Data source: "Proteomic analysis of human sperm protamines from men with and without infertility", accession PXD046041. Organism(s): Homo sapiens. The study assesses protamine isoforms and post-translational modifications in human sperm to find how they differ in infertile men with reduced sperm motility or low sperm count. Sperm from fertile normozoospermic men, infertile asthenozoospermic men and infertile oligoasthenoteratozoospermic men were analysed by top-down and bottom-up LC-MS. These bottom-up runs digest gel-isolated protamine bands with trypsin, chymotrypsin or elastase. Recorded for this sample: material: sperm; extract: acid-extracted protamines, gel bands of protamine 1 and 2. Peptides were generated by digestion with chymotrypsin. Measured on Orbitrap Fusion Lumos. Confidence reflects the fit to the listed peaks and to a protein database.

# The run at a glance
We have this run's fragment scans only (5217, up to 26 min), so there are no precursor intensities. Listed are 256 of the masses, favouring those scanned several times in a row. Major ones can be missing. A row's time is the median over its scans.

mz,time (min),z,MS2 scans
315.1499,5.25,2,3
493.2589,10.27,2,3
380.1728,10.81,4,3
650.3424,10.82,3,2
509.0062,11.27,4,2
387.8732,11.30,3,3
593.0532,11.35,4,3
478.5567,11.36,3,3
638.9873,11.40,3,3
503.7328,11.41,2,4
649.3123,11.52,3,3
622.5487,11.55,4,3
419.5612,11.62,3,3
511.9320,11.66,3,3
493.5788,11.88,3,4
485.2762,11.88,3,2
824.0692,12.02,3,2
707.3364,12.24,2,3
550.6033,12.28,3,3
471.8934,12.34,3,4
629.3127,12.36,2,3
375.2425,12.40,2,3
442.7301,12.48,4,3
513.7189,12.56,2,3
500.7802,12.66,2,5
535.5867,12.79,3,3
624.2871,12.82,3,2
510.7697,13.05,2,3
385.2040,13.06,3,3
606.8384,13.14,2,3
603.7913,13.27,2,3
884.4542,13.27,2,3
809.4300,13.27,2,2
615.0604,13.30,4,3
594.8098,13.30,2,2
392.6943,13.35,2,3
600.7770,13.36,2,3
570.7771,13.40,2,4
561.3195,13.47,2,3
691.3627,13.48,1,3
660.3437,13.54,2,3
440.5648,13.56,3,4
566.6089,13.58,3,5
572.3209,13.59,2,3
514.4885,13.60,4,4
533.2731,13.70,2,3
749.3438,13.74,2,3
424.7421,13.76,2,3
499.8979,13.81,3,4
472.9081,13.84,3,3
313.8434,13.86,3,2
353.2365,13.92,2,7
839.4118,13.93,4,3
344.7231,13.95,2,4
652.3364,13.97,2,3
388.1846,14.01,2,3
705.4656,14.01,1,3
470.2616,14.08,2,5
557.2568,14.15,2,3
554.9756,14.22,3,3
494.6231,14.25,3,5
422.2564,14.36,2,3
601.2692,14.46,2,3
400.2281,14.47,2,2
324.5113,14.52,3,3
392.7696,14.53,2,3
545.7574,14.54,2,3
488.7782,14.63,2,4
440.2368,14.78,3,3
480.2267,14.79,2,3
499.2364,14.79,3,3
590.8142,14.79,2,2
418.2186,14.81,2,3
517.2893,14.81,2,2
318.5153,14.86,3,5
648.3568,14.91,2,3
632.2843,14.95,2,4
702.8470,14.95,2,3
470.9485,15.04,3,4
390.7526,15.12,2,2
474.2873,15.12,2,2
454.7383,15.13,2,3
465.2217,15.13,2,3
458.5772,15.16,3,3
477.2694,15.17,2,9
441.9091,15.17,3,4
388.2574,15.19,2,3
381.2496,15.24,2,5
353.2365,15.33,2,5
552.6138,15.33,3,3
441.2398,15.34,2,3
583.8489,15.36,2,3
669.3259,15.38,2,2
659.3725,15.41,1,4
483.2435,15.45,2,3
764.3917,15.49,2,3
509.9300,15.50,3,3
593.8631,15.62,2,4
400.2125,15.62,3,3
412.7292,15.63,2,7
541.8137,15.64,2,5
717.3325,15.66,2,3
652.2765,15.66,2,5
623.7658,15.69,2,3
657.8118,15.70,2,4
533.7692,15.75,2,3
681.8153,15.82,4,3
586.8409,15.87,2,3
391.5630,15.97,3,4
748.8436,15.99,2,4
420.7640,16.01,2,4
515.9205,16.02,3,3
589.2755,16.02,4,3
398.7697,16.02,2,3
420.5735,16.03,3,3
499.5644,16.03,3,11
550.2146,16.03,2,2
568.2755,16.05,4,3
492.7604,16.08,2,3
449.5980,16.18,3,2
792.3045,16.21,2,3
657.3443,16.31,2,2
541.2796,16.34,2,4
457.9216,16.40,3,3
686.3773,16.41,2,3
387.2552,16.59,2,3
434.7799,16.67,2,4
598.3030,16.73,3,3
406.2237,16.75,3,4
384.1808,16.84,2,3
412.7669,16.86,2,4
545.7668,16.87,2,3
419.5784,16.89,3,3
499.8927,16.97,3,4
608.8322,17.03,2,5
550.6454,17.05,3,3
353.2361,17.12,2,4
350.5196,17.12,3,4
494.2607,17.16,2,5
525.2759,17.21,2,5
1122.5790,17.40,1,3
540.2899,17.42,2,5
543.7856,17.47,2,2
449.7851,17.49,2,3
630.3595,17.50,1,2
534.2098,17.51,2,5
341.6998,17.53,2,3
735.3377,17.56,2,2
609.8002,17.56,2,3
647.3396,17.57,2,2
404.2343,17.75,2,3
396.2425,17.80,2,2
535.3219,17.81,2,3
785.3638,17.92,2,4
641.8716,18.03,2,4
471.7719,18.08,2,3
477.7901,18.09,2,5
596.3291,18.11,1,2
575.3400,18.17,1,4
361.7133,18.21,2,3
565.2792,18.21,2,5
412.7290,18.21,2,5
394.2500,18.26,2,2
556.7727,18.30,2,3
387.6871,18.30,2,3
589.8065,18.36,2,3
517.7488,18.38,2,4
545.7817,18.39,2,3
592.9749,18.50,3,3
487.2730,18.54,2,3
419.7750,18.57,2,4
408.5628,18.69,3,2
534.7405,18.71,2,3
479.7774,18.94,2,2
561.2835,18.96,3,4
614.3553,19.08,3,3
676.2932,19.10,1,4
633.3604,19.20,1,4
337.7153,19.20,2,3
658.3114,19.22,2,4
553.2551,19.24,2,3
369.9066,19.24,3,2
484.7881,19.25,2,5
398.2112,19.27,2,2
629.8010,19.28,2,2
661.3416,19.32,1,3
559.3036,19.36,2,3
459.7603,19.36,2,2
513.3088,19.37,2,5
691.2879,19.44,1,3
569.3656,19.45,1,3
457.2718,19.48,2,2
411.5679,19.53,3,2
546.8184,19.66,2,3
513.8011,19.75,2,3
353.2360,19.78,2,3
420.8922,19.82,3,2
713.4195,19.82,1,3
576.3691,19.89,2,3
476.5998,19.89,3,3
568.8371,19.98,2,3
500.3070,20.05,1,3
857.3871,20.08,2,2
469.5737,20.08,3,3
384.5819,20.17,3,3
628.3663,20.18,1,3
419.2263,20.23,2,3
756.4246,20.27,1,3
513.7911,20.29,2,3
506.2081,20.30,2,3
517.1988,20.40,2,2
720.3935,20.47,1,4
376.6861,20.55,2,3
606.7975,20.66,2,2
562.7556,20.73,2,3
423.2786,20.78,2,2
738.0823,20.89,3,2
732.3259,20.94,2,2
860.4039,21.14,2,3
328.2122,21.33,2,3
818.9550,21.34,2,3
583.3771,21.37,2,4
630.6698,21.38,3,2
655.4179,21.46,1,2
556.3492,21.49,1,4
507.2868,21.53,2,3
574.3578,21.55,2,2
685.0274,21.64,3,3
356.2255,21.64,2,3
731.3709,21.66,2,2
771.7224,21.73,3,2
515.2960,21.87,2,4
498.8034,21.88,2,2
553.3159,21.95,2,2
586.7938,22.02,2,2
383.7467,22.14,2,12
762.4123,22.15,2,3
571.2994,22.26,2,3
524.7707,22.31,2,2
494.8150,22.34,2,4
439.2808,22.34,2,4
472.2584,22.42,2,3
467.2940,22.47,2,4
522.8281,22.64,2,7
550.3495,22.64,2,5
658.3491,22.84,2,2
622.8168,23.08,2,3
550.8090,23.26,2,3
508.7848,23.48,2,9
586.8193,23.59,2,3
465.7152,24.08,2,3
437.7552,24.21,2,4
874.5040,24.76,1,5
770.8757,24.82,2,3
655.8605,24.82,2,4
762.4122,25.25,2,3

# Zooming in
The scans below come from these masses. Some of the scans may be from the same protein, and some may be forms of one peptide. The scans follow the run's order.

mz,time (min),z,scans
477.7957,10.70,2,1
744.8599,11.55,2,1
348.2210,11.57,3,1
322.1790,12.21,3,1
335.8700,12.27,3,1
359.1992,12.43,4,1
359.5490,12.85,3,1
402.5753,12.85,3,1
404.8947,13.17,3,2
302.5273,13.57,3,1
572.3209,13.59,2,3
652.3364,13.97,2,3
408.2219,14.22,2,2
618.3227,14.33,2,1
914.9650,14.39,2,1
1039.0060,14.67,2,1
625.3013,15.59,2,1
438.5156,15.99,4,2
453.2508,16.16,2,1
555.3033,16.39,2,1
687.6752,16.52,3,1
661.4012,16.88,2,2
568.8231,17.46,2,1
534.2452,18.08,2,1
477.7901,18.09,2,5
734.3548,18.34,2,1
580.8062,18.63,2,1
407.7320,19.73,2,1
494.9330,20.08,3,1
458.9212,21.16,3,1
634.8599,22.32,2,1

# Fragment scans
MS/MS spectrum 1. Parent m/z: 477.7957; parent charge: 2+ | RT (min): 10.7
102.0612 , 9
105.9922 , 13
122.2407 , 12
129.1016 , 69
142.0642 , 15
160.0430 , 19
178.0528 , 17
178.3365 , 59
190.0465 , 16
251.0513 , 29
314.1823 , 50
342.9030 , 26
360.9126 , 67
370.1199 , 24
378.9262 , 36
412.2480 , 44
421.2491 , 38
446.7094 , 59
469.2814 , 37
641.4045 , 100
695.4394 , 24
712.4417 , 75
Fragment assignments: 641.4045 (y5); 712.4417 (y6 +A); 314.1823 (b4); 695.4394 (b7 +PRK); 412.2480 (b8++ +Q); 469.2814 (prec-NH3++)
Peptide candidates: {"GGKAPRKQL": "99%"}

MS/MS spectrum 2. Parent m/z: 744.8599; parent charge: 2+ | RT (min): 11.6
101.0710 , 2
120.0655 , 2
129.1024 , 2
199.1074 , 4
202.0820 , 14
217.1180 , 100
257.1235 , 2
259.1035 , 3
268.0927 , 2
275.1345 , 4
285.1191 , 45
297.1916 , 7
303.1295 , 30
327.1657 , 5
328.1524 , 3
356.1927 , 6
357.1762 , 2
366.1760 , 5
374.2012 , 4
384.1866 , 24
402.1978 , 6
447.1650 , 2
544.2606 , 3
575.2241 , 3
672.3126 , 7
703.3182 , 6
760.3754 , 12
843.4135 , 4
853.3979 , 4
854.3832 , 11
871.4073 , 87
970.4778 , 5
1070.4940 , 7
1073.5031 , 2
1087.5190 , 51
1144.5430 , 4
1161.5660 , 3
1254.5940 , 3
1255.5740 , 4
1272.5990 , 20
Fragment assignments: 120.0655 (y1 +T); 217.1180 (y2 +P); 1087.5190 (y10); 544.2606 (y10++); 202.0820 (b2 +SN); 303.1295 (b3 +T); 402.1978 (b4 +V); 1073.5031 (b10); 1144.5430 (b11 +A); 1272.5990 (b12 +Q); 199.1074 (y2-H2O); 327.1657 (y3-H2O); 328.1524 (y3-NH3); 1070.4940 (y10-NH3); 285.1191 (b3-H2O); 384.1866 (b4-H2O); 1254.5940 (b12-H2O); 1255.5740 (b12-NH3); 275.1345 (a3); 374.2012 (a4); 297.1916 (int. PAK); 447.1650 (int. SC(+57.02)QA); 672.3126 (int. PAKSC(+57.02)Q); 101.0710 (Imm-Q)
Peptide candidates: {"SNTVPAKSC(+57.02)QAQPT": "99%"}

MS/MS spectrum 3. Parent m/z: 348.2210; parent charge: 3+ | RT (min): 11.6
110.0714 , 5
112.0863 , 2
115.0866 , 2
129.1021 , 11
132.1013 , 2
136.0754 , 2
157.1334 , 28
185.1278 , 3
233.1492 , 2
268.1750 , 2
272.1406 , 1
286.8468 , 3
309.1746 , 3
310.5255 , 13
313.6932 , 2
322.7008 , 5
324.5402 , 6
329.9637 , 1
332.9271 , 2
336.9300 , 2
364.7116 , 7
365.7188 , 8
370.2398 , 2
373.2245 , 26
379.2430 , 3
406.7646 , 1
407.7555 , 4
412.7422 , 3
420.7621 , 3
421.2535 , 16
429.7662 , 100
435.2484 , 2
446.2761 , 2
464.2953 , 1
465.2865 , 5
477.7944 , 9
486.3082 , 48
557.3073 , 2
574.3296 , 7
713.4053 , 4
Fragment assignments: 132.1013 (y1 +L); 233.1492 (y2 +T); 446.2761 (y4 +GR); 574.3296 (y5 +Q); 365.7188 (y6++ +R); 429.7662 (y7++ +K); 286.8468 (y7+++); 486.3082 (y8++ +L); 324.5402 (y8+++); 185.1278 (b2 +AL); 557.3073 (y5-NH3); 713.4053 (y6-NH3); 420.7621 (y7-H2O++); 421.2535 (y7-NH3++); 477.7944 (y8-NH3++); 157.1334 (a2); 112.0863 (Imm-R-NH3)
Peptide candidates: {"ALKRQGRTL": "99%"}

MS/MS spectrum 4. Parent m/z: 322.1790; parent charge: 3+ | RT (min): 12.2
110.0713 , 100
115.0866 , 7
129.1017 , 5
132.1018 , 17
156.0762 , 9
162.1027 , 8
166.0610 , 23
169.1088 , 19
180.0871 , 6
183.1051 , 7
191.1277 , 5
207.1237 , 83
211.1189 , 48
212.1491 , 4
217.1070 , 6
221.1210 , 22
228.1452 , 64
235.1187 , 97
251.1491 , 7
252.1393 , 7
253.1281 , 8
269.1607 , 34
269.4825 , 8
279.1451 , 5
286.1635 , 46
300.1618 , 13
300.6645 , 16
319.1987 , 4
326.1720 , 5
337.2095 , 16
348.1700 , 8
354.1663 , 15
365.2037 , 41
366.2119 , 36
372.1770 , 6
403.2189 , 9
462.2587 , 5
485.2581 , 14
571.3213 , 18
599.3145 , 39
Fragment assignments: 132.1018 (y1 +L); 269.1607 (y2 +H); 366.2119 (y3 +P); 252.1393 (y4++ +H); 300.6645 (y5++ +P); 228.1452 (b2 +AR); 365.2037 (b3 +H); 183.1051 (b3++); 462.2587 (b4 +P); 599.3145 (b5 +H); 300.1618 (b5++); 251.1491 (y2-H2O); 485.2581 (y4-H2O); 211.1189 (b2-NH3); 337.2095 (a3); 571.3213 (a5); 207.1237 (int. HP-CO); 235.1187 (int. HP); 372.1770 (int. HPH); 110.0713 (Imm-H)
Peptide candidates: {"ARHPHPHL": "99%"}

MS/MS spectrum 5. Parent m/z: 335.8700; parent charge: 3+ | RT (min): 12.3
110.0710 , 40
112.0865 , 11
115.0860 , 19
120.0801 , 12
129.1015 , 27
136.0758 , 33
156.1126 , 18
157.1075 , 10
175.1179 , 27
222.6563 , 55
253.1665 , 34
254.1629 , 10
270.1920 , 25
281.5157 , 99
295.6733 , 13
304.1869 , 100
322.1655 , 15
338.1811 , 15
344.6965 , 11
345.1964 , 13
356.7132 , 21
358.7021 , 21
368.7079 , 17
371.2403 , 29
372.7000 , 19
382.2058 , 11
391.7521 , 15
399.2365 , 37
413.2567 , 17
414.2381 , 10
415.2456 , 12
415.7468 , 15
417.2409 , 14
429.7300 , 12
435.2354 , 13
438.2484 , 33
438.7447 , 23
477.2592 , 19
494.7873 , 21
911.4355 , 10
Fragment assignments: 338.1811 (y2 +RY); 304.1869 (y4++ +IR); 368.7079 (y5++ +E); 270.1920 (b2 +LR); 399.2365 (b3 +E); 477.2592 (y3-NH3); 295.6733 (y4-NH3++); 438.2484 (y6-NH3++); 253.1665 (b2-NH3); 382.2058 (b3-NH3); 371.2403 (a3); 112.0865 (Imm-R-NH3); 136.0758 (Imm-Y)
Peptide candidates: {"LREIRRY": "90%"}

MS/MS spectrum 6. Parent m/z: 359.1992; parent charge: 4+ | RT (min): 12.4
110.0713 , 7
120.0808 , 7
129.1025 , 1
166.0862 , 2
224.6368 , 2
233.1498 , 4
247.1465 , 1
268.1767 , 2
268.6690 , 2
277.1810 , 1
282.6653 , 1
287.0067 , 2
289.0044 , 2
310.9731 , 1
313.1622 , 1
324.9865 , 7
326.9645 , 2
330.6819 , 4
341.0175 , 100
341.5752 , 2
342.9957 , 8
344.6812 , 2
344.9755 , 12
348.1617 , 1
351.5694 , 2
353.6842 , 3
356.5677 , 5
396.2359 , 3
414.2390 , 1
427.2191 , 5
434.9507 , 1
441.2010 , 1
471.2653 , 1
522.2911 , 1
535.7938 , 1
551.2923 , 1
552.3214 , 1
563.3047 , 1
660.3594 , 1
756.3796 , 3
Fragment assignments: 166.0862 (y1 +F); 756.3796 (y6); 427.2191 (y7++ +P); 268.1767 (b2-NH3); 396.2359 (b3-NH3); 247.1465 (b4-NH3++); 282.6653 (b5-NH3++); 522.2911 (b9-NH3++); 110.0713 (Imm-H); 120.0808 (Imm-F)
Peptide candidates: {"KRQPAPPREAHF": "90%"}

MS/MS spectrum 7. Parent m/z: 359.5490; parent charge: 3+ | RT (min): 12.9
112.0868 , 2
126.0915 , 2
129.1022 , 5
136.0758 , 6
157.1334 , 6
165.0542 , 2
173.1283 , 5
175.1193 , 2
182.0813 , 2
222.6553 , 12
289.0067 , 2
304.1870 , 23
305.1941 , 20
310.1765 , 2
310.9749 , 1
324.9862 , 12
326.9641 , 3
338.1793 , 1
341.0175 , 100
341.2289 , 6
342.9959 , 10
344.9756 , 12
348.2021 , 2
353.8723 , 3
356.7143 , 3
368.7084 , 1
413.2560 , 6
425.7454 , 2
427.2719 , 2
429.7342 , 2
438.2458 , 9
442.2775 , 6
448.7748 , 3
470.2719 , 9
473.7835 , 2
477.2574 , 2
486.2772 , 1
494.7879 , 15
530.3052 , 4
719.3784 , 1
Relative to scan 5, the neutral mass is about 71.04 Da heavier. Recurring here: scan 5's y2, y4++ and y5++. Shifted by that mass: that scan's b2 to 341.2289 (b3 here), b3 to 470.2719 (b4 here).
Fragment assignments: 182.0813 (y1 +Y); 338.1793 (y2 +R); 304.1870 (y4++ +IR); 368.7084 (y5++ +E); 341.2289 (b3 +ALR); 470.2719 (b4 +E); 477.2574 (y3-NH3); 719.3784 (y5-NH3); 438.2458 (y6-NH3++); 494.7879 (y7-NH3++); 157.1334 (a2); 442.2775 (a4); 353.8723 (prec-NH3+++); 112.0868 (Imm-R-NH3); 136.0758 (Imm-Y)
Peptide candidates: {"ALREIRRY": "99%"}

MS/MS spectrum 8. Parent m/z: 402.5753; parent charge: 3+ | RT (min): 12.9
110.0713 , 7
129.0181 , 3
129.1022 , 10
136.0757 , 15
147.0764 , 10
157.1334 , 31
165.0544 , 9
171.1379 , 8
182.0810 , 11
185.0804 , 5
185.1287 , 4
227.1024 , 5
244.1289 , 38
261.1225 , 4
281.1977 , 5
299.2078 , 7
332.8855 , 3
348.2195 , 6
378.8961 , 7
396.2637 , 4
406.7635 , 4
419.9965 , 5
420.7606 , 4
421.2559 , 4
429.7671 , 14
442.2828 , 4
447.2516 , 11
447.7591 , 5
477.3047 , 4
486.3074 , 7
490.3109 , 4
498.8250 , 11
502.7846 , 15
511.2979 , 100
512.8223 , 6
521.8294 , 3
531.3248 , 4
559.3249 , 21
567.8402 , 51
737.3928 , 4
Against scan 3, the neutral mass is about 163.06 Da heavier. Shared peaks include that scan's b2. Shifted by that mass, divided by the ion's charge: that scan's y5 to 737.3928 (y6 here), y6++ to 447.2516 (y7++ here), y7++ to 511.2979 (y8++ here), y8++ to 567.8402 (y9++ here), y8+++ to 378.8961 (y9+++ here).
Fragment assignments: 182.0810 (y1 +Y); 737.3928 (y6); 447.2516 (y7++ +R); 511.2979 (y8++ +K); 567.8402 (y9++ +L); 378.8961 (y9+++); 185.1287 (b2 +AL); 512.8223 (b9++); 502.7846 (y8-NH3++); 559.3249 (y9-NH3++); 157.1334 (a2); 136.0757 (Imm-Y)
Peptide candidates: {"ALKRQGRTLY": "99%"}

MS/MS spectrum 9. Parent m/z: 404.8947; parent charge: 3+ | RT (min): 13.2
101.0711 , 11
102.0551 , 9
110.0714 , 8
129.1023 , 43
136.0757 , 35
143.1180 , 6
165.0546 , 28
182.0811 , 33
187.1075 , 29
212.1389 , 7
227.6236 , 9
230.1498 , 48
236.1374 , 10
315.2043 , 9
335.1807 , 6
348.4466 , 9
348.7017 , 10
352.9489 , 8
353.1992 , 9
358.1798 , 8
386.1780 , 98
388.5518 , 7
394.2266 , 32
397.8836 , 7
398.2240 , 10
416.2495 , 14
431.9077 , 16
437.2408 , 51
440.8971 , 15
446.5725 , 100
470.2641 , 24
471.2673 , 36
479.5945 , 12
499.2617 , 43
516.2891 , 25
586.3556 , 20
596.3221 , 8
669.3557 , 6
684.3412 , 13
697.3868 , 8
Fragment assignments: 187.1075 (y2 +PA); 315.2043 (y3 +K); 416.2495 (y4 +T); 586.3556 (y6 +GI); 386.1780 (b3 +RDN); 499.2617 (b4 +I); 684.3412 (b6 +QG); 697.3868 (y7-NH3); 348.7017 (y7-H2O++); 358.1798 (a3); 471.2673 (a4); 101.0711 (Imm-Q)
Peptide candidates: {"RDNIQGITKPA": "99%"}

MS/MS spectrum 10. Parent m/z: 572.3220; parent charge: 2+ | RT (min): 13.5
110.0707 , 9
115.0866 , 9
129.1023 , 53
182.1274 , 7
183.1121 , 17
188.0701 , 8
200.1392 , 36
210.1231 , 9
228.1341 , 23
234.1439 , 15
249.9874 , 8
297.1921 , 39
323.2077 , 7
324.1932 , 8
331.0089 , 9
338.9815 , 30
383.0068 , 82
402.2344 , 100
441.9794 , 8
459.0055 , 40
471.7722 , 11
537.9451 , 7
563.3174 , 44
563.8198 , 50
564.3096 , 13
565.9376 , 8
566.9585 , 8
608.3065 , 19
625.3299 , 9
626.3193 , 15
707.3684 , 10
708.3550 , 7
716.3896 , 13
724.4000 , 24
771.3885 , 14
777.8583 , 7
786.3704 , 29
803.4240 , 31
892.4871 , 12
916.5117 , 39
Fragment assignments: 234.1439 (y2 +KS); 402.2344 (y4 +PA); 716.3896 (y7 +NTV); 803.4240 (y8 +S); 916.5117 (y9 +L); 228.1341 (b2 +QV); 210.1231 (b2-H2O); 323.2077 (b3-H2O); 324.1932 (b3-NH3); 625.3299 (b6-H2O); 626.3193 (b6-NH3); 724.4000 (b7-H2O); 892.4871 (b9-H2O); 200.1392 (a2); 563.3174 (prec-H2O++); 297.1921 (int. PAK); 563.8198 (prec-H2O++ 13C)
Peptide candidates: {"QVLSNTVPAKS": "99%"}

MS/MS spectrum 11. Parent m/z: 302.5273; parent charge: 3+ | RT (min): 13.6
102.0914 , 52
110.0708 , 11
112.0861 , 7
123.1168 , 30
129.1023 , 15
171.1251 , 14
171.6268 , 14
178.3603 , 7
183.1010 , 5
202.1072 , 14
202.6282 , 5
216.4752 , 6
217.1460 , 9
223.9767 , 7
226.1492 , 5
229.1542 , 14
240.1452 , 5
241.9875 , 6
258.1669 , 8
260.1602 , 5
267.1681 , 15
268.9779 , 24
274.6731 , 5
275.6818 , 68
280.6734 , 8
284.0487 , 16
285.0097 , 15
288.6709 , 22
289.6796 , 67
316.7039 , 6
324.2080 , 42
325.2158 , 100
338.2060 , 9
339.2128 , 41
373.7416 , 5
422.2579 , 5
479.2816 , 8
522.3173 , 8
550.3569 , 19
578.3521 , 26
Fragment assignments: 229.1542 (y2 +PL); 422.2579 (b3 +RKH); 479.2816 (b4 +G); 240.1452 (b4++); 578.3521 (b5 +V); 289.6796 (b5++); 339.2128 (b6++ +V); 202.6282 (b3-H2O++); 280.6734 (b5-H2O++); 550.3569 (a5); 110.0708 (Imm-H); 112.0861 (Imm-R-NH3)
Peptide candidates: {"RKHGVVPL": "95%"}

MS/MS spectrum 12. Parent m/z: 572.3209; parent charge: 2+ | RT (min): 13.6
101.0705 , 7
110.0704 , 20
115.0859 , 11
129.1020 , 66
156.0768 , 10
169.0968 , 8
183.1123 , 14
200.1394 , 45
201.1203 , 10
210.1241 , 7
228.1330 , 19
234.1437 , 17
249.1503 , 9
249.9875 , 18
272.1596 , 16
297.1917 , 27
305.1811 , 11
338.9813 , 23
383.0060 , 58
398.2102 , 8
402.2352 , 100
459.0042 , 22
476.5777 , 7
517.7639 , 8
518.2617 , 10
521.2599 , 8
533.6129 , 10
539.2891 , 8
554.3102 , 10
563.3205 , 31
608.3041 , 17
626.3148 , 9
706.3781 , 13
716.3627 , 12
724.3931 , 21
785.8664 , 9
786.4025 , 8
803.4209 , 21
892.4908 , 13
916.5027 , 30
The same precursor as scan 10 and at about the same time. Recurring here: that scan's b2, y2, y4, y8 and y9.
Fragment assignments: 234.1437 (y2 +KS); 305.1811 (y3 +A); 402.2352 (y4 +P); 803.4209 (y8); 916.5027 (y9 +L); 228.1330 (b2 +QV); 786.4025 (y8-NH3); 210.1241 (b2-H2O); 626.3148 (b6-NH3); 724.3931 (b7-H2O); 892.4908 (b9-H2O); 101.0705 (a1); 200.1394 (a2); 563.3205 (prec-H2O++); 169.0968 (int. PA); 183.1123 (int. LS-H2O); 201.1203 (int. LS); 297.1917 (int. PAK)
Peptide candidates: {"QVLSNTVPAKS": "99%"}

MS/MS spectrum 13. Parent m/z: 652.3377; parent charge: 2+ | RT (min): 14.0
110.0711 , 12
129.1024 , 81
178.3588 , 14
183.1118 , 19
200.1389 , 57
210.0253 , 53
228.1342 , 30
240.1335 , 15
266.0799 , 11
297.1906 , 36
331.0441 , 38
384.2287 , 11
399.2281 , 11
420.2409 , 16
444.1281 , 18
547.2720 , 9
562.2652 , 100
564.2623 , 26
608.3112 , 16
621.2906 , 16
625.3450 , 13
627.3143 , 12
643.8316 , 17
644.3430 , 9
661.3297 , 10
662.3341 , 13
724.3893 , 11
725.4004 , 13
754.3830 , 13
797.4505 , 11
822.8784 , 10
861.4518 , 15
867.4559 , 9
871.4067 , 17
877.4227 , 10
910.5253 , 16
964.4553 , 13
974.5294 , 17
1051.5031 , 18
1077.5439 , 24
Fragment assignments: 266.0799 (y2 +SC(+57.02)); 562.2652 (y5 +PAK); 661.3297 (y6 +V); 228.1342 (b2 +QV); 724.3893 (b7-H2O); 200.1389 (a2); 643.8316 (prec-NH3++); 297.1906 (int. PAK)
Peptide candidates: {"QVLSNTVPAKSC(+57.02)": "75%"}

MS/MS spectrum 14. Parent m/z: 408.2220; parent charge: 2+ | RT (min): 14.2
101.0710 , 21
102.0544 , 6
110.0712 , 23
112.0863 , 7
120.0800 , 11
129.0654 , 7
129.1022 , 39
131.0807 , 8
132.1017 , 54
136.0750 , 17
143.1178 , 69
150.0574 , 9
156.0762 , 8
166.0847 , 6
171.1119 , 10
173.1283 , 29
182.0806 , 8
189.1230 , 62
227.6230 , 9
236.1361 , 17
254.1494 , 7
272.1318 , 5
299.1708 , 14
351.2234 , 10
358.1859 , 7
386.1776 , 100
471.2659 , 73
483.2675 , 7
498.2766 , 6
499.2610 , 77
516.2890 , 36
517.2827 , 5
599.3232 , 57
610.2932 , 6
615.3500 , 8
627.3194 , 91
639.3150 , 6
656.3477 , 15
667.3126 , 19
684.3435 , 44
Compared with scan 9, the neutral mass is about 397.23 Da lighter. Shared peaks include that scan's b3, b4 and b6. Shifted by that mass: scan 9's y6 to 189.1230 (y2 here).
Fragment assignments: 132.1017 (y1 +I); 189.1230 (y2 +G); 272.1318 (b2 +RD); 386.1776 (b3 +N); 499.2610 (b4 +I); 627.3194 (b5 +Q); 684.3435 (b6 +G); 171.1119 (y2-H2O); 299.1708 (y3-H2O); 610.2932 (b5-NH3); 667.3126 (b6-NH3); 358.1859 (a3); 471.2659 (a4); 599.3232 (a5); 656.3477 (a6); 101.0710 (Imm-Q); 112.0863 (Imm-R-NH3)
Peptide candidates: {"RDNIQGI": "99%"}

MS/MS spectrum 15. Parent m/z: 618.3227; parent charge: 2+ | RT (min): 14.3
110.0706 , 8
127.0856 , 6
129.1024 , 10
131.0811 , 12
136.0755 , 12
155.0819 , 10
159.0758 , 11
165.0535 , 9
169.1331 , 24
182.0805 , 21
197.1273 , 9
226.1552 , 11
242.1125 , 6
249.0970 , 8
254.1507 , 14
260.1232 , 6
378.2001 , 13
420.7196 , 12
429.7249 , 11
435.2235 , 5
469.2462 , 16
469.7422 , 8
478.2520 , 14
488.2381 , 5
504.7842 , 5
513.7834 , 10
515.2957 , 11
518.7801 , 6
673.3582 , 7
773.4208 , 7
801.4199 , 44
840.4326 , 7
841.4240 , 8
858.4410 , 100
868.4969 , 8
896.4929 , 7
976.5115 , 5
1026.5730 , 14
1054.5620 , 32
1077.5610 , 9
Fragment assignments: 182.0805 (y1 +Y); 378.2001 (y3 +PV); 435.2235 (y4 +G); 976.5115 (y9); 1077.5610 (y10 +T); 159.0758 (b2 +SA); 260.1232 (b3 +T); 515.2957 (b5 +VR); 673.3582 (b7 +AS); 801.4199 (b8 +Q); 858.4410 (b9 +G); 429.7249 (b9++); 478.2520 (b10++ +P); 1054.5620 (b11 +V); 242.1125 (b3-H2O); 840.4326 (b9-H2O); 841.4240 (b9-NH3); 420.7196 (b9-H2O++); 469.2462 (b10-H2O++); 469.7422 (b10-NH3++); 518.7801 (b11-H2O++); 131.0811 (a2); 773.4208 (a8); 1026.5730 (a11); 127.0856 (int. GP-CO); 155.0819 (int. GP); 169.1331 (int. PV-CO); 197.1273 (int. PV); 254.1507 (int. GPV); 136.0755 (Imm-Y)
Peptide candidates: {"SATVRASQGPVY": "99%"}

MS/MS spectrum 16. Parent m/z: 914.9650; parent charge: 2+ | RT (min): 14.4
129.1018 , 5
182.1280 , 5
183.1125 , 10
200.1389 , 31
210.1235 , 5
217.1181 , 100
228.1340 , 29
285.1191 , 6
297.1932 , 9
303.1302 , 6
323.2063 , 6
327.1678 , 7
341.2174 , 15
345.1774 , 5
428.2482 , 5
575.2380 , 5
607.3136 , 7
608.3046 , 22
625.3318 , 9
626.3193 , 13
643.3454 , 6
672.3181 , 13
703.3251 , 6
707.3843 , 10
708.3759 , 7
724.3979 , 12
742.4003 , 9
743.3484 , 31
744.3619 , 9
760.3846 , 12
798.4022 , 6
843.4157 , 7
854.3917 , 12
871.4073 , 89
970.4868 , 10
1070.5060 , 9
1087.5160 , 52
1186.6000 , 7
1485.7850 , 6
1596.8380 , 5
Against scan 2, this peptide measures about 340.21 Da heavier. Shared peaks include scan 2's y2 and y10. Moved by the same mass: scan 2's b3 to 643.3454 (b6 here), b4 to 742.4003 (b7 here).
Fragment assignments: 217.1181 (y2 +PT); 345.1774 (y3 +Q); 1087.5160 (y10); 1186.6000 (y11 +V); 228.1340 (b2 +QV); 341.2174 (b3 +L); 428.2482 (b4 +S); 643.3454 (b6 +NT); 742.4003 (b7 +V); 327.1678 (y3-H2O); 1070.5060 (y10-NH3); 210.1235 (b2-H2O); 323.2063 (b3-H2O); 625.3318 (b6-H2O); 626.3193 (b6-NH3); 724.3979 (b7-H2O); 798.4022 (b15-NH3++); 200.1389 (a2); 285.1191 (int. SNT-H2O); 297.1932 (int. PAK); 303.1302 (int. SNT)
Peptide candidates: {"QVLSNTVPAKSC(+57.02)QAQPT": "90%"}

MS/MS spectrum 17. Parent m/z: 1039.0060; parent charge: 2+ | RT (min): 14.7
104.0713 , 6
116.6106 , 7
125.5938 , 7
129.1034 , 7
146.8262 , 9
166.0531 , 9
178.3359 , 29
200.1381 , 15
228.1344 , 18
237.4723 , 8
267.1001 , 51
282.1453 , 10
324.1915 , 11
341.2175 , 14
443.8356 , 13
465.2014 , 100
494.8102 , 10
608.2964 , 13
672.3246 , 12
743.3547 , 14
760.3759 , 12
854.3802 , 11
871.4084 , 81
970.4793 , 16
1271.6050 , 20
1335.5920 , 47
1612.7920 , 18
Relative to scan 16, this peptide measures about 248.08 Da heavier. Shared peaks include scan 16's b2 and b3. Shifted by that mass: that scan's y2 to 465.2014 (y4 here), y10 to 1335.5920 (y12 here).
Fragment assignments: 166.0531 (y1 +M(+15.99)); 267.1001 (y2 +T); 465.2014 (y4 +PT); 1335.5920 (y12); 228.1344 (b2 +QV); 341.2175 (b3 +L); 1612.7920 (b15); 1271.6050 (y12-CH4SO); 324.1915 (b3-NH3); 200.1381 (a2)
Peptide candidates: {"QVLSNTVPAKSC(+57.02)QAQPTTM(+15.99)": "90%"}

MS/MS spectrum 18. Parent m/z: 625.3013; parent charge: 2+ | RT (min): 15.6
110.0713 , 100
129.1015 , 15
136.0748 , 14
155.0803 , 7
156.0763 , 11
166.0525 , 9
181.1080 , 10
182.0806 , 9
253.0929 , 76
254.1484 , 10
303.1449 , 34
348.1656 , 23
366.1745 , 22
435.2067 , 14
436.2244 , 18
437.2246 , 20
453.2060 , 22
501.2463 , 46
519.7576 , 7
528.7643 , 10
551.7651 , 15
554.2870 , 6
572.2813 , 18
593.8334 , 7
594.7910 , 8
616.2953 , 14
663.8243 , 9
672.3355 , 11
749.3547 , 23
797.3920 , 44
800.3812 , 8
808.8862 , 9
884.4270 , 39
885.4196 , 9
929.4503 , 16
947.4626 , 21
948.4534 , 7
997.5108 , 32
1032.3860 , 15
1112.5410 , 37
Fragment assignments: 303.1449 (y2 +HF); 501.2463 (y4 +PT); 572.2813 (y5 +A); 797.3920 (y7 +PQ); 884.4270 (y8 +S); 997.5108 (y9 +I); 1112.5410 (y10 +D); 253.0929 (b2 +HD); 366.1745 (b3 +I); 453.2060 (b4 +S); 749.3547 (b7 +PQA); 947.4626 (b9 +PT); 348.1656 (b3-H2O); 929.4503 (b9-H2O); 616.2953 (prec-H2O++); 110.0713 (Imm-H)
Peptide candidates: {"HDISPQAPTHF": "99%"}

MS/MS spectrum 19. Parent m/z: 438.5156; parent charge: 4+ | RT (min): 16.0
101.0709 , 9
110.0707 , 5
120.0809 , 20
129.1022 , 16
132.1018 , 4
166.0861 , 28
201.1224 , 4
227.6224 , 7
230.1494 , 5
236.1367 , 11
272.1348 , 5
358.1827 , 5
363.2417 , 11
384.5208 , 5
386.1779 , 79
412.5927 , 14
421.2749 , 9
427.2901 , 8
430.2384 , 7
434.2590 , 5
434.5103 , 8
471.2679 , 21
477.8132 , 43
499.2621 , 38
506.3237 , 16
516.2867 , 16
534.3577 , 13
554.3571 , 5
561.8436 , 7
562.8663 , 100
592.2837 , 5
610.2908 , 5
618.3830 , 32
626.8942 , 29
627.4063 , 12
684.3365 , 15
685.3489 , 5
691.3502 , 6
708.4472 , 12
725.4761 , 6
Compared with scan 9, the neutral mass is about 538.37 Da heavier. Shared peaks include scan 9's b3, b4 and b6. Moved by the same mass: that scan's y2 to 725.4761 (y6 here).
Fragment assignments: 132.1018 (y1 +L); 725.4761 (y6); 363.2417 (y6++); 427.2901 (y7++ +K); 477.8132 (y8++ +T); 534.3577 (y9++ +I); 562.8663 (y10++ +G); 626.8942 (y11++ +Q); 272.1348 (b2 +RD); 386.1779 (b3 +N); 499.2621 (b4 +I); 684.3365 (b6 +QG); 708.4472 (y6-NH3); 554.3571 (y10-NH3++); 618.3830 (y11-NH3++); 610.2908 (b5-NH3); 358.1827 (a3); 471.2679 (a4); 434.2590 (prec-NH3++++); 230.1494 (int. TK); 101.0709 (Imm-Q); 434.5103 (prec-NH3++++ 13C)
Peptide candidates: {"RDNIQGITKPAIRRL": "99%"}

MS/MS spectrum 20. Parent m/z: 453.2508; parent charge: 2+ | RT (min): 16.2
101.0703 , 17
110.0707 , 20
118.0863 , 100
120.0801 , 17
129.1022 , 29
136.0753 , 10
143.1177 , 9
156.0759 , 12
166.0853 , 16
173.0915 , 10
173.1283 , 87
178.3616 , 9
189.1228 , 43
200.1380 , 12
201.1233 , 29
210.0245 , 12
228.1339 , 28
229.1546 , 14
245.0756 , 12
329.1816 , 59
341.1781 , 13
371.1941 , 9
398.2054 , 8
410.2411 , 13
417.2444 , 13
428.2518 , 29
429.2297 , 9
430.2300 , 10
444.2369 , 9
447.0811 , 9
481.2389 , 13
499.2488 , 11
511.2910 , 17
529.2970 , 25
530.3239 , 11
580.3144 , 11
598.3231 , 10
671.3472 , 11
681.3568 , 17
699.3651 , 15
Fragment assignments: 118.0863 (y1 +V); 189.1228 (y2 +A); 201.1233 (b2 +TV); 329.1816 (b3 +Q); 428.2518 (b4 +V); 529.2970 (b5 +T); 410.2411 (b4-H2O); 511.2910 (b5-H2O); 598.3231 (b6-H2O); 699.3651 (b7-H2O); 173.1283 (a2); 173.0915 (int. TA); 200.1380 (int. VQ-CO); 228.1339 (int. VQ); 101.0703 (Imm-Q)
Peptide candidates: {"TVQVTSTAV": "99%"}

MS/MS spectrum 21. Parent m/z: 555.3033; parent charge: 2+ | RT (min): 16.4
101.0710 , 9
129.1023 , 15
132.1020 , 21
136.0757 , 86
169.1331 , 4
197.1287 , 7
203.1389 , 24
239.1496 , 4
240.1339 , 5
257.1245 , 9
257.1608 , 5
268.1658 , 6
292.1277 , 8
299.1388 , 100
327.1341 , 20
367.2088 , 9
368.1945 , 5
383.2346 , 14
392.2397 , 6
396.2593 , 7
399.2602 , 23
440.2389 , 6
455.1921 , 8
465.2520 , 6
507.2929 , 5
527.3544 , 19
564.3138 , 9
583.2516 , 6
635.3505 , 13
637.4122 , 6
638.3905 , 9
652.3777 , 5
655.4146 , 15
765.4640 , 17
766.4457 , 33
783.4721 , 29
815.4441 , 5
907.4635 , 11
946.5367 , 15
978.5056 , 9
Fragment assignments: 132.1020 (y1 +L); 203.1389 (y2 +A); 399.2602 (y4 +PV); 527.3544 (y5 +K); 655.4146 (y6 +Q); 783.4721 (y7 +Q); 392.2397 (y7++); 946.5367 (y8 +Y); 327.1341 (b2 +YY); 455.1921 (b3 +Q); 583.2516 (b4 +Q); 907.4635 (b7 +KPV); 978.5056 (b8 +A); 638.3905 (y6-NH3); 766.4457 (y7-NH3); 299.1388 (a2); 169.1331 (int. PV-CO); 197.1287 (int. PV); 257.1245 (int. QQ); 257.1608 (int. QK); 268.1658 (int. PVA); 292.1277 (int. YQ); 396.2593 (int. KPVA); 101.0710 (Imm-Q); 136.0757 (Imm-Y)
Peptide candidates: {"YYQQKPVAL": "99%"}

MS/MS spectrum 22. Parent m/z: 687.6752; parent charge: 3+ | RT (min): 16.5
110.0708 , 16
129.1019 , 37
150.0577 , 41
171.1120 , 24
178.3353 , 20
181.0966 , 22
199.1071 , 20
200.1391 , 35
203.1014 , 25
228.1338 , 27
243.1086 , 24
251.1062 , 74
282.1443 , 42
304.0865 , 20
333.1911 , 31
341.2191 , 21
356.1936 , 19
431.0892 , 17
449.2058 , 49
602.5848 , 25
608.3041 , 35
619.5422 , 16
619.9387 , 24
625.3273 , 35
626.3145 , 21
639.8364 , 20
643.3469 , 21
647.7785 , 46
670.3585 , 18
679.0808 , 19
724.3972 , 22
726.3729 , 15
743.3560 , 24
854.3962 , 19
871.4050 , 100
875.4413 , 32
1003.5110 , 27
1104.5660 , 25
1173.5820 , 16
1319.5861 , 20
Against scan 17, this peptide measures about 15.99 Da lighter. Shared peaks include that scan's b2 and b3. Moved by the same mass: scan 17's y1 to 150.0577, y2 to 251.1062, y4 to 449.2058, y12 to 1319.5861.
Fragment assignments: 150.0577 (y1 +M); 251.1062 (y2 +T); 449.2058 (y4 +PT); 1319.5861 (y12); 228.1338 (b2 +QV); 341.2191 (b3 +L); 643.3469 (b6 +SNT); 625.3273 (b6-H2O); 626.3145 (b6-NH3); 724.3972 (b7-H2O); 200.1391 (a2)
Peptide candidates: {"QVLSNTVPAKSC(+57.02)QAQPTTM": "90%"}

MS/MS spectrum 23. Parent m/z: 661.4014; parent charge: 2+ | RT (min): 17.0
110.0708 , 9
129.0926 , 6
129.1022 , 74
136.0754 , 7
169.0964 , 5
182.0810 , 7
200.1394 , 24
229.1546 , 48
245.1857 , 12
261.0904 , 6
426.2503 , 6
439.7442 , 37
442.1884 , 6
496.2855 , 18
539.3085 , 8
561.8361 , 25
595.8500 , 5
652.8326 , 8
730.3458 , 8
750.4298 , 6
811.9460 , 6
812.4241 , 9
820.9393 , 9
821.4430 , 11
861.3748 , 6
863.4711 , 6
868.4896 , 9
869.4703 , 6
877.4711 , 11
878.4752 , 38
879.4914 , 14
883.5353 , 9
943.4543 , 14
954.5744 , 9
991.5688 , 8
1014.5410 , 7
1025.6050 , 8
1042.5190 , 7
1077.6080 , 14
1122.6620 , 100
Fragment assignments: 245.1857 (y2 +IL); 883.5353 (y8); 954.5744 (y9 +A); 1025.6050 (y10 +A); 1122.6620 (y11 +P); 561.8361 (y11++); 200.1394 (b2 +AK); 1077.6080 (b11); 539.3085 (b11++); 595.8500 (b12++ +I)
Peptide candidates: {"AKPAAVRSPAQIL": "99%"}

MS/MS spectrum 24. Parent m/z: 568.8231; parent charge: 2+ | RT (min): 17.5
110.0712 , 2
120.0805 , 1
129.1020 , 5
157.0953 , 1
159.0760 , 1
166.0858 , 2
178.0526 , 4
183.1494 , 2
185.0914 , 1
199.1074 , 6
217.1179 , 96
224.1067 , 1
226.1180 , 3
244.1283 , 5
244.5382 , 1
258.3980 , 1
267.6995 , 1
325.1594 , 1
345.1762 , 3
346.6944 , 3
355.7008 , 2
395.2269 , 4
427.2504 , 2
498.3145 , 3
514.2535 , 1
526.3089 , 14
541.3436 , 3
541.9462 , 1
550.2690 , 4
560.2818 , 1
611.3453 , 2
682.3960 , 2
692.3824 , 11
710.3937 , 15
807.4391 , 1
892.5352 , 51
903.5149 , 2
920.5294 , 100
Fragment assignments: 217.1179 (y2 +PT); 427.2504 (y4 +PL); 611.3453 (y6 +PS); 526.3089 (b5); 710.3937 (b7 +PS); 355.7008 (b7++); 807.4391 (b8 +P); 920.5294 (b9 +L); 199.1074 (y2-H2O); 692.3824 (b7-H2O); 346.6944 (b7-H2O++); 498.3145 (a5); 682.3960 (a7); 892.5352 (a9); 157.0953 (int. PS-CO); 185.0914 (int. PS); 395.2269 (int. PSPL)
Peptide candidates: {"RGNVVPSPLPT": "80%"}

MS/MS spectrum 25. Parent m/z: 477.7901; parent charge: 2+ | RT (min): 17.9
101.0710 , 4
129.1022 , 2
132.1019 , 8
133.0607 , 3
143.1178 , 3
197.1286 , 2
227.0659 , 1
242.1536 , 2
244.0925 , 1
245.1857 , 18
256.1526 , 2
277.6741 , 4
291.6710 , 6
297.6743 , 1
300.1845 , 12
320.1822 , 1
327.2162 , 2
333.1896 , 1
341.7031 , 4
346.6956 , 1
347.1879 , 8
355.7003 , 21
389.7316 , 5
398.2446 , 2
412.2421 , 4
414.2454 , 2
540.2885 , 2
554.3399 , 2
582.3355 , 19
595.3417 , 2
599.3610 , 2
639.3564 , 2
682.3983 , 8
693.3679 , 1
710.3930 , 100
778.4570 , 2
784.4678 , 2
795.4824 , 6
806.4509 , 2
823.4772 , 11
Relative to scan 23, this peptide measures about 367.22 Da lighter. Recurring here: that scan's y2. Moved by the same mass, divided by the ion's charge: scan 23's b11 to 710.3930 (b7 here), b11++ to 355.7003 (b7++ here), b12++ to 412.2421 (b8++ here).
Fragment assignments: 132.1019 (y1 +L); 245.1857 (y2 +I); 784.4678 (y7); 327.2162 (b3 +AVR); 414.2454 (b4 +S); 256.1526 (b5++ +P); 582.3355 (b6 +A); 291.6710 (b6++); 710.3930 (b7 +Q); 355.7003 (b7++); 823.4772 (b8 +I); 412.2421 (b8++); 693.3679 (b7-NH3); 346.6956 (b7-H2O++); 347.1879 (b7-NH3++); 806.4509 (b8-NH3); 143.1178 (a2); 554.3399 (a6); 682.3983 (a7); 795.4824 (a8); 101.0710 (Imm-Q)
Peptide candidates: {"AVRSPAQIL": "99%"}

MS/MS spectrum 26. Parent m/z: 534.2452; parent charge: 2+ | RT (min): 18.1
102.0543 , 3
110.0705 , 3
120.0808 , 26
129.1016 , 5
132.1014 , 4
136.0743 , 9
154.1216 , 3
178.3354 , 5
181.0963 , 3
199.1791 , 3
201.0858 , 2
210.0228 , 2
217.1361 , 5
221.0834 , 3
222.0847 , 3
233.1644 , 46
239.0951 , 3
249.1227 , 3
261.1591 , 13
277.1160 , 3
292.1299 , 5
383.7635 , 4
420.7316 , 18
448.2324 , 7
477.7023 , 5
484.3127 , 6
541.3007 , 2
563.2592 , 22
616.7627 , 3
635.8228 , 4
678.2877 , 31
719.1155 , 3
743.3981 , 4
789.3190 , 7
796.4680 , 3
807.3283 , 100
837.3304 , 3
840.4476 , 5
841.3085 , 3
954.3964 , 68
Fragment assignments: 132.1014 (y1 +L); 292.1299 (y2 +C(+57.02)); 448.2324 (y3 +R); 563.2592 (y4 +D); 678.2877 (y5 +D); 807.3283 (y6 +E); 954.3964 (y7 +F); 477.7023 (y7++); 261.1591 (b2 +IF); 789.3190 (y6-H2O); 233.1644 (a2); 249.1227 (int. FE-CO); 277.1160 (int. FE); 102.0543 (Imm-E); 120.0808 (Imm-F)
Peptide candidates: {"IFEDDRC(+57.02)L": "99%"}

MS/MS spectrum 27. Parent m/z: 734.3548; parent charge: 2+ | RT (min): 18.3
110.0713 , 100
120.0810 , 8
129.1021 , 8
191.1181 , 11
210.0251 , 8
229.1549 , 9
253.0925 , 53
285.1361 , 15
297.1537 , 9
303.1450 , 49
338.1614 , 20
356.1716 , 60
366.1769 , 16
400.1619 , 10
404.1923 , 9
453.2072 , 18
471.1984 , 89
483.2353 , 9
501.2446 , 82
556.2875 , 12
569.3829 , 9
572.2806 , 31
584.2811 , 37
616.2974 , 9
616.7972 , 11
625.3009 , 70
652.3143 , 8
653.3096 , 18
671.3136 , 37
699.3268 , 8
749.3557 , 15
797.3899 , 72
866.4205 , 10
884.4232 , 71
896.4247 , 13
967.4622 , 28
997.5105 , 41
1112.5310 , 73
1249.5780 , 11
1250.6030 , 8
Compared with scan 18, this peptide measures about 218.11 Da heavier. Shared peaks include scan 18's y2, y4, y5, y7, y8, y9 and y10. Shifted by that mass: that scan's b2 to 471.1984 (b4 here), b3 to 584.2811 (b5 here), b4 to 671.3136 (b6 here), b7 to 967.4622 (b9 here).
Fragment assignments: 303.1450 (y2 +HF); 404.1923 (y3 +T); 501.2446 (y4 +P); 572.2806 (y5 +A); 797.3899 (y7 +PQ); 884.4232 (y8 +S); 997.5105 (y9 +I); 1112.5310 (y10 +D); 625.3009 (y11++ +H); 356.1716 (b3 +AFH); 471.1984 (b4 +D); 584.2811 (b5 +I); 671.3136 (b6 +S); 896.4247 (b8 +PQ); 967.4622 (b9 +A); 285.1361 (y2-H2O); 483.2353 (y4-H2O); 866.4205 (y8-H2O); 616.2974 (y11-H2O++); 338.1614 (b3-H2O); 653.3096 (b6-H2O); 191.1181 (a2); 556.2875 (a5); 253.0925 (int. HD); 297.1537 (int. PQA); 366.1769 (int. HDI); 400.1619 (int. FHD); 453.2072 (int. HDIS); 110.0713 (Imm-H); 120.0810 (Imm-F); 616.7972 (y11-H2O++ 13C)
Peptide candidates: {"AFHDISPQAPTHF": "99%"}

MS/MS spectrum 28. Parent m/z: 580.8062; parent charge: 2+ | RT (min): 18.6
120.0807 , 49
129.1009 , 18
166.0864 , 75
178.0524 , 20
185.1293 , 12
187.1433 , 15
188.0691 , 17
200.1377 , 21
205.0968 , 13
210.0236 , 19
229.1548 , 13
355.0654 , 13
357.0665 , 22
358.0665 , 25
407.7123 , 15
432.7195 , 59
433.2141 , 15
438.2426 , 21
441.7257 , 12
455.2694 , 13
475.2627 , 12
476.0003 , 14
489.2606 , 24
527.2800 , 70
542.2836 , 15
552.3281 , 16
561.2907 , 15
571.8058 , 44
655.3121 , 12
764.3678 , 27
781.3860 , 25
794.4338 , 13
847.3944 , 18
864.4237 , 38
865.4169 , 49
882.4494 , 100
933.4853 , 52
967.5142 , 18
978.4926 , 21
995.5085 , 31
Fragment assignments: 166.0864 (y1 +F); 933.4853 (y9); 455.2694 (b4); 552.3281 (b5 +P); 781.3860 (b8 +GGD); 882.4494 (b9 +T); 441.7257 (b9++); 995.5085 (b10 +I); 438.2426 (b4-NH3); 764.3678 (b8-NH3); 864.4237 (b9-H2O); 865.4169 (b9-NH3); 432.7195 (b9-H2O++); 433.2141 (b9-NH3++); 978.4926 (b10-NH3); 489.2606 (b10-H2O++); 200.1377 (a2); 571.8058 (prec-H2O++); 120.0807 (Imm-F)
Peptide candidates: {"QVARPGGDTIF": "99%"}

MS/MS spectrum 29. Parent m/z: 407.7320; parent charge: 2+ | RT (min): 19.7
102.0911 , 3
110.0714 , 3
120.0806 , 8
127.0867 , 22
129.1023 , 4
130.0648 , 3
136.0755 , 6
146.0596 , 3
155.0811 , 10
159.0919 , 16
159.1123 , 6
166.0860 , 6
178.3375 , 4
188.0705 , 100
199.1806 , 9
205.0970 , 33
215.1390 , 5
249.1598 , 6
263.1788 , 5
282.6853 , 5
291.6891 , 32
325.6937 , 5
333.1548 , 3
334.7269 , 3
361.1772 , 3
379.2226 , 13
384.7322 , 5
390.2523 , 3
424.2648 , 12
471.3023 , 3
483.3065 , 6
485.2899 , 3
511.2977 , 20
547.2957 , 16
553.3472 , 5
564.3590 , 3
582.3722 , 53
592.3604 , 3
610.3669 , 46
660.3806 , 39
Fragment assignments: 205.0970 (y1 +W); 547.2957 (y4 +RSV); 660.3806 (y5 +L); 379.2226 (y6++ +P); 155.0811 (b2 +GP); 424.2648 (b4 +LR); 511.2977 (b5 +S); 610.3669 (b6 +V); 592.3604 (b6-H2O); 127.0867 (a2); 483.3065 (a5); 582.3722 (a6); 553.3472 (int. PLRSV); 159.0919 (Imm-W)
Peptide candidates: {"GPLRSVW": "99%"}

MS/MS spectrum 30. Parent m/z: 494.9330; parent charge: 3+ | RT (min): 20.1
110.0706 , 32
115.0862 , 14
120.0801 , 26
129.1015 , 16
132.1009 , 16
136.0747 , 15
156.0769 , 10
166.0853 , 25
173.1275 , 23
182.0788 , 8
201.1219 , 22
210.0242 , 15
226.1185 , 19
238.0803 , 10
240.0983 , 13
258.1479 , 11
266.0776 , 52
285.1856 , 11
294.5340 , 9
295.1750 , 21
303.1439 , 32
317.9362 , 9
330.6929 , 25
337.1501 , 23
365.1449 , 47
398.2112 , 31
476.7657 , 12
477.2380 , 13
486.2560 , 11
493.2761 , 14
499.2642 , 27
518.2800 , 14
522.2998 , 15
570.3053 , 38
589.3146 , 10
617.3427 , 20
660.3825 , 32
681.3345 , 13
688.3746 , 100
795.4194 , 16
Fragment assignments: 166.0853 (y1 +F); 303.1439 (y2 +H); 499.2642 (y4 +PV); 570.3053 (y5 +A); 795.4194 (y7 +PQ); 398.2112 (y7++); 518.2800 (b4); 617.3427 (b5 +V); 688.3746 (b6 +A); 681.3345 (y6-NH3); 660.3825 (a6); 226.1185 (int. PQ); 493.2761 (int. PQAPV); 110.0706 (Imm-H); 120.0801 (Imm-F)
Peptide candidates: {"VFRDVAPQAPVHF": "98%"}

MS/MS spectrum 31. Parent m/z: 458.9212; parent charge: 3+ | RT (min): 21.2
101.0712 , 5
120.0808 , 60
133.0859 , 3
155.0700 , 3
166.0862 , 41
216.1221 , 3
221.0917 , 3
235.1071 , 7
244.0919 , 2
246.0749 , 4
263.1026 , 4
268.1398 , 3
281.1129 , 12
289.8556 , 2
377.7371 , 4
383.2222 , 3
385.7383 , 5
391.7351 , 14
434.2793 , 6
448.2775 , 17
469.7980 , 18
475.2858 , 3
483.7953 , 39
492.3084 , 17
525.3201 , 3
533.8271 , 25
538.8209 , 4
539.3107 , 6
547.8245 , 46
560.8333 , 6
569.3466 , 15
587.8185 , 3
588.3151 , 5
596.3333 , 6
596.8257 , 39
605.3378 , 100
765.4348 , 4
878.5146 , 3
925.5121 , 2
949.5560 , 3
Fragment assignments: 166.0862 (y1 +F); 281.1129 (y2 +D); 391.7351 (b6++); 448.2775 (b7++ +I); 483.7953 (b8++ +A); 547.8245 (b9++ +Q); 605.3378 (b10++ +D); 263.1026 (y2-H2O); 268.1398 (b2-NH3); 765.4348 (b6-NH3); 383.2222 (b6-NH3++); 878.5146 (b7-NH3); 949.5560 (b8-NH3); 475.2858 (b8-NH3++); 538.8209 (b9-H2O++); 539.3107 (b9-NH3++); 596.3333 (b10-H2O++); 596.8257 (b10-NH3++); 101.0712 (a1); 244.0919 (int. QD); 120.0808 (Imm-F)
Peptide candidates: {"QRLVREIAQDF": "99%"}

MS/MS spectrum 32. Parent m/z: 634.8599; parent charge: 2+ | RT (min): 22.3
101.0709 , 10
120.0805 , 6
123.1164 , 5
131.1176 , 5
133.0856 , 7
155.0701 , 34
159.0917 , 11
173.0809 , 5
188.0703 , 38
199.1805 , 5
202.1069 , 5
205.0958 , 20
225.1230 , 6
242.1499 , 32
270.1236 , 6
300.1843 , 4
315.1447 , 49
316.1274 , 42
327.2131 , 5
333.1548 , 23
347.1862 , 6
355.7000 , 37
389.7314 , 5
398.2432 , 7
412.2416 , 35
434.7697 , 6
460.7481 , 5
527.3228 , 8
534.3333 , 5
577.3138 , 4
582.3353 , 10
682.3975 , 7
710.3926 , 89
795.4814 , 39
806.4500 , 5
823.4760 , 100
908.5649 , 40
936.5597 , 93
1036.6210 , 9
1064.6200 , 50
Against scan 25, the neutral mass is about 314.14 Da heavier. Shared peaks include scan 25's b3, b6, b7, b7++, b8 and b8++.
Fragment assignments: 205.0958 (y1 +W); 333.1548 (y2 +Q); 327.2131 (b3 +AVR); 582.3353 (b6 +SPA); 710.3926 (b7 +Q); 355.7000 (b7++); 823.4760 (b8 +I); 412.2416 (b8++); 936.5597 (b9 +L); 1064.6200 (b10 +Q); 315.1447 (y2-H2O); 316.1274 (y2-NH3); 347.1862 (b7-NH3++); 806.4500 (b8-NH3); 682.3975 (a7); 795.4814 (a8); 908.5649 (a9); 1036.6210 (a10); 242.1499 (int. QI); 101.0709 (Imm-Q); 159.0917 (Imm-W)
Peptide candidates: {"AVRSPAQILQW": "99%"}

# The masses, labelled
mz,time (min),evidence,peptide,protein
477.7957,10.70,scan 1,GGKAPRKQL,H3-3A (or a close relative)
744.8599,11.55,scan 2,SNTVPAKSC(+57.02)QAQPT,"CSN3 of Bos taurus, a contaminant"
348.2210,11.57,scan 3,ALKRQGRTL,H4C1
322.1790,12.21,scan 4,ARHPHPHL,"CSN3 of Bos taurus, a contaminant"
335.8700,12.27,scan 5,LREIRRY,H3-3A (or a close relative)
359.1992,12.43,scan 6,KRQPAPPREAHF,RPL21
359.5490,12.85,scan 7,ALREIRRY,H3-3A (or a close relative)
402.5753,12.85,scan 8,ALKRQGRTLY,H4C1
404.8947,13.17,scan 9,RDNIQGITKPA,H4C1
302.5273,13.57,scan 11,RKHGVVPL,RPL21
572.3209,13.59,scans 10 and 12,QVLSNTVPAKS,"CSN3 of Bos taurus, a contaminant"
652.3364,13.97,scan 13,QVLSNTVPAKSC(+57.02) (uncertain),"CSN3 of Bos taurus, a contaminant, if the peptide is right"
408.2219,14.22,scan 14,RDNIQGI,H4C1
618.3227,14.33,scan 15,SATVRASQGPVY,CARHSP1
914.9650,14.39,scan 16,QVLSNTVPAKSC(+57.02)QAQPT,"CSN3 of Bos taurus, a contaminant"
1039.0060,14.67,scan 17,QVLSNTVPAKSC(+57.02)QAQPTTM(+15.99),"CSN3 of Bos taurus, a contaminant"
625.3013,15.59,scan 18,HDISPQAPTHF,HINT1
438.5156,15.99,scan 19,RDNIQGITKPAIRRL,H4C1
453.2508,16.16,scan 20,TVQVTSTAV,"CSN3 of Bos taurus, a contaminant"
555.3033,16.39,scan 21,YYQQKPVAL,"CSN3 of Bos taurus, a contaminant"
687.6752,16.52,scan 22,QVLSNTVPAKSC(+57.02)QAQPTTM,"CSN3 of Bos taurus, a contaminant"
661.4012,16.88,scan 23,AKPAAVRSPAQIL,"CSN3 of Bos taurus, a contaminant"
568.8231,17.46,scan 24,RGNVVPSPLPT (uncertain),"CARHSP1, if the peptide is right"
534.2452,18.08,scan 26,IFEDDRC(+57.02)L,HINT1
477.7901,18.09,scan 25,AVRSPAQIL,"CSN3 of Bos taurus, a contaminant"
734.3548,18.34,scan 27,AFHDISPQAPTHF,HINT1
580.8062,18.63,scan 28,QVARPGGDTIF,HINT1
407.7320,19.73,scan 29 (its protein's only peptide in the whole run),GPLRSVW,SRSF3 (rests on one peptide)
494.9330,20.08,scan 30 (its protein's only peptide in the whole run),VFRDVAPQAPVHF,HINT2 (rests on one peptide)
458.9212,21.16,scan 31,QRLVREIAQDF,H3-3A (or a close relative)
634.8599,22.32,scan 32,AVRSPAQILQW,"CSN3 of Bos taurus, a contaminant"

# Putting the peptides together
- Scans 1, 5, 7 and 31: 4 peptides of Histone H3.3 (H3-3A, P84243). These scans cover residues 13-21, 48-55 and 69-79 of its 136 residues. Each could also come from a close relative.
- Scans 2, 4, 10, 12, 16, 17, 20, 21, 22, 23, 25 and 32: 10 peptides of Kappa-casein (CSN3, P02668, Bos taurus), a common contaminant. These scans cover residues 63-71, 83-124 and 182-190 of its 190 residues. Scan 13 may belong here too.
- Scans 3, 8, 9, 14 and 19: 5 peptides of Histone H4 (H4C1, P62805). These scans cover residues 24-38 and 90-99 of its 103 residues.
- Scans 6 and 11: 2 peptides of Large ribosomal subunit protein eL21 (RPL21, P46778). These scans cover residues 20-27 and 129-140 of its 160 residues.
- Scans 18, 26, 27 and 28: 4 peptides of Adenosine 5'-monophosphoramidase HINT1 (HINT1, P49773). These scans cover residues 9-19 and 32-52 of its 126 residues.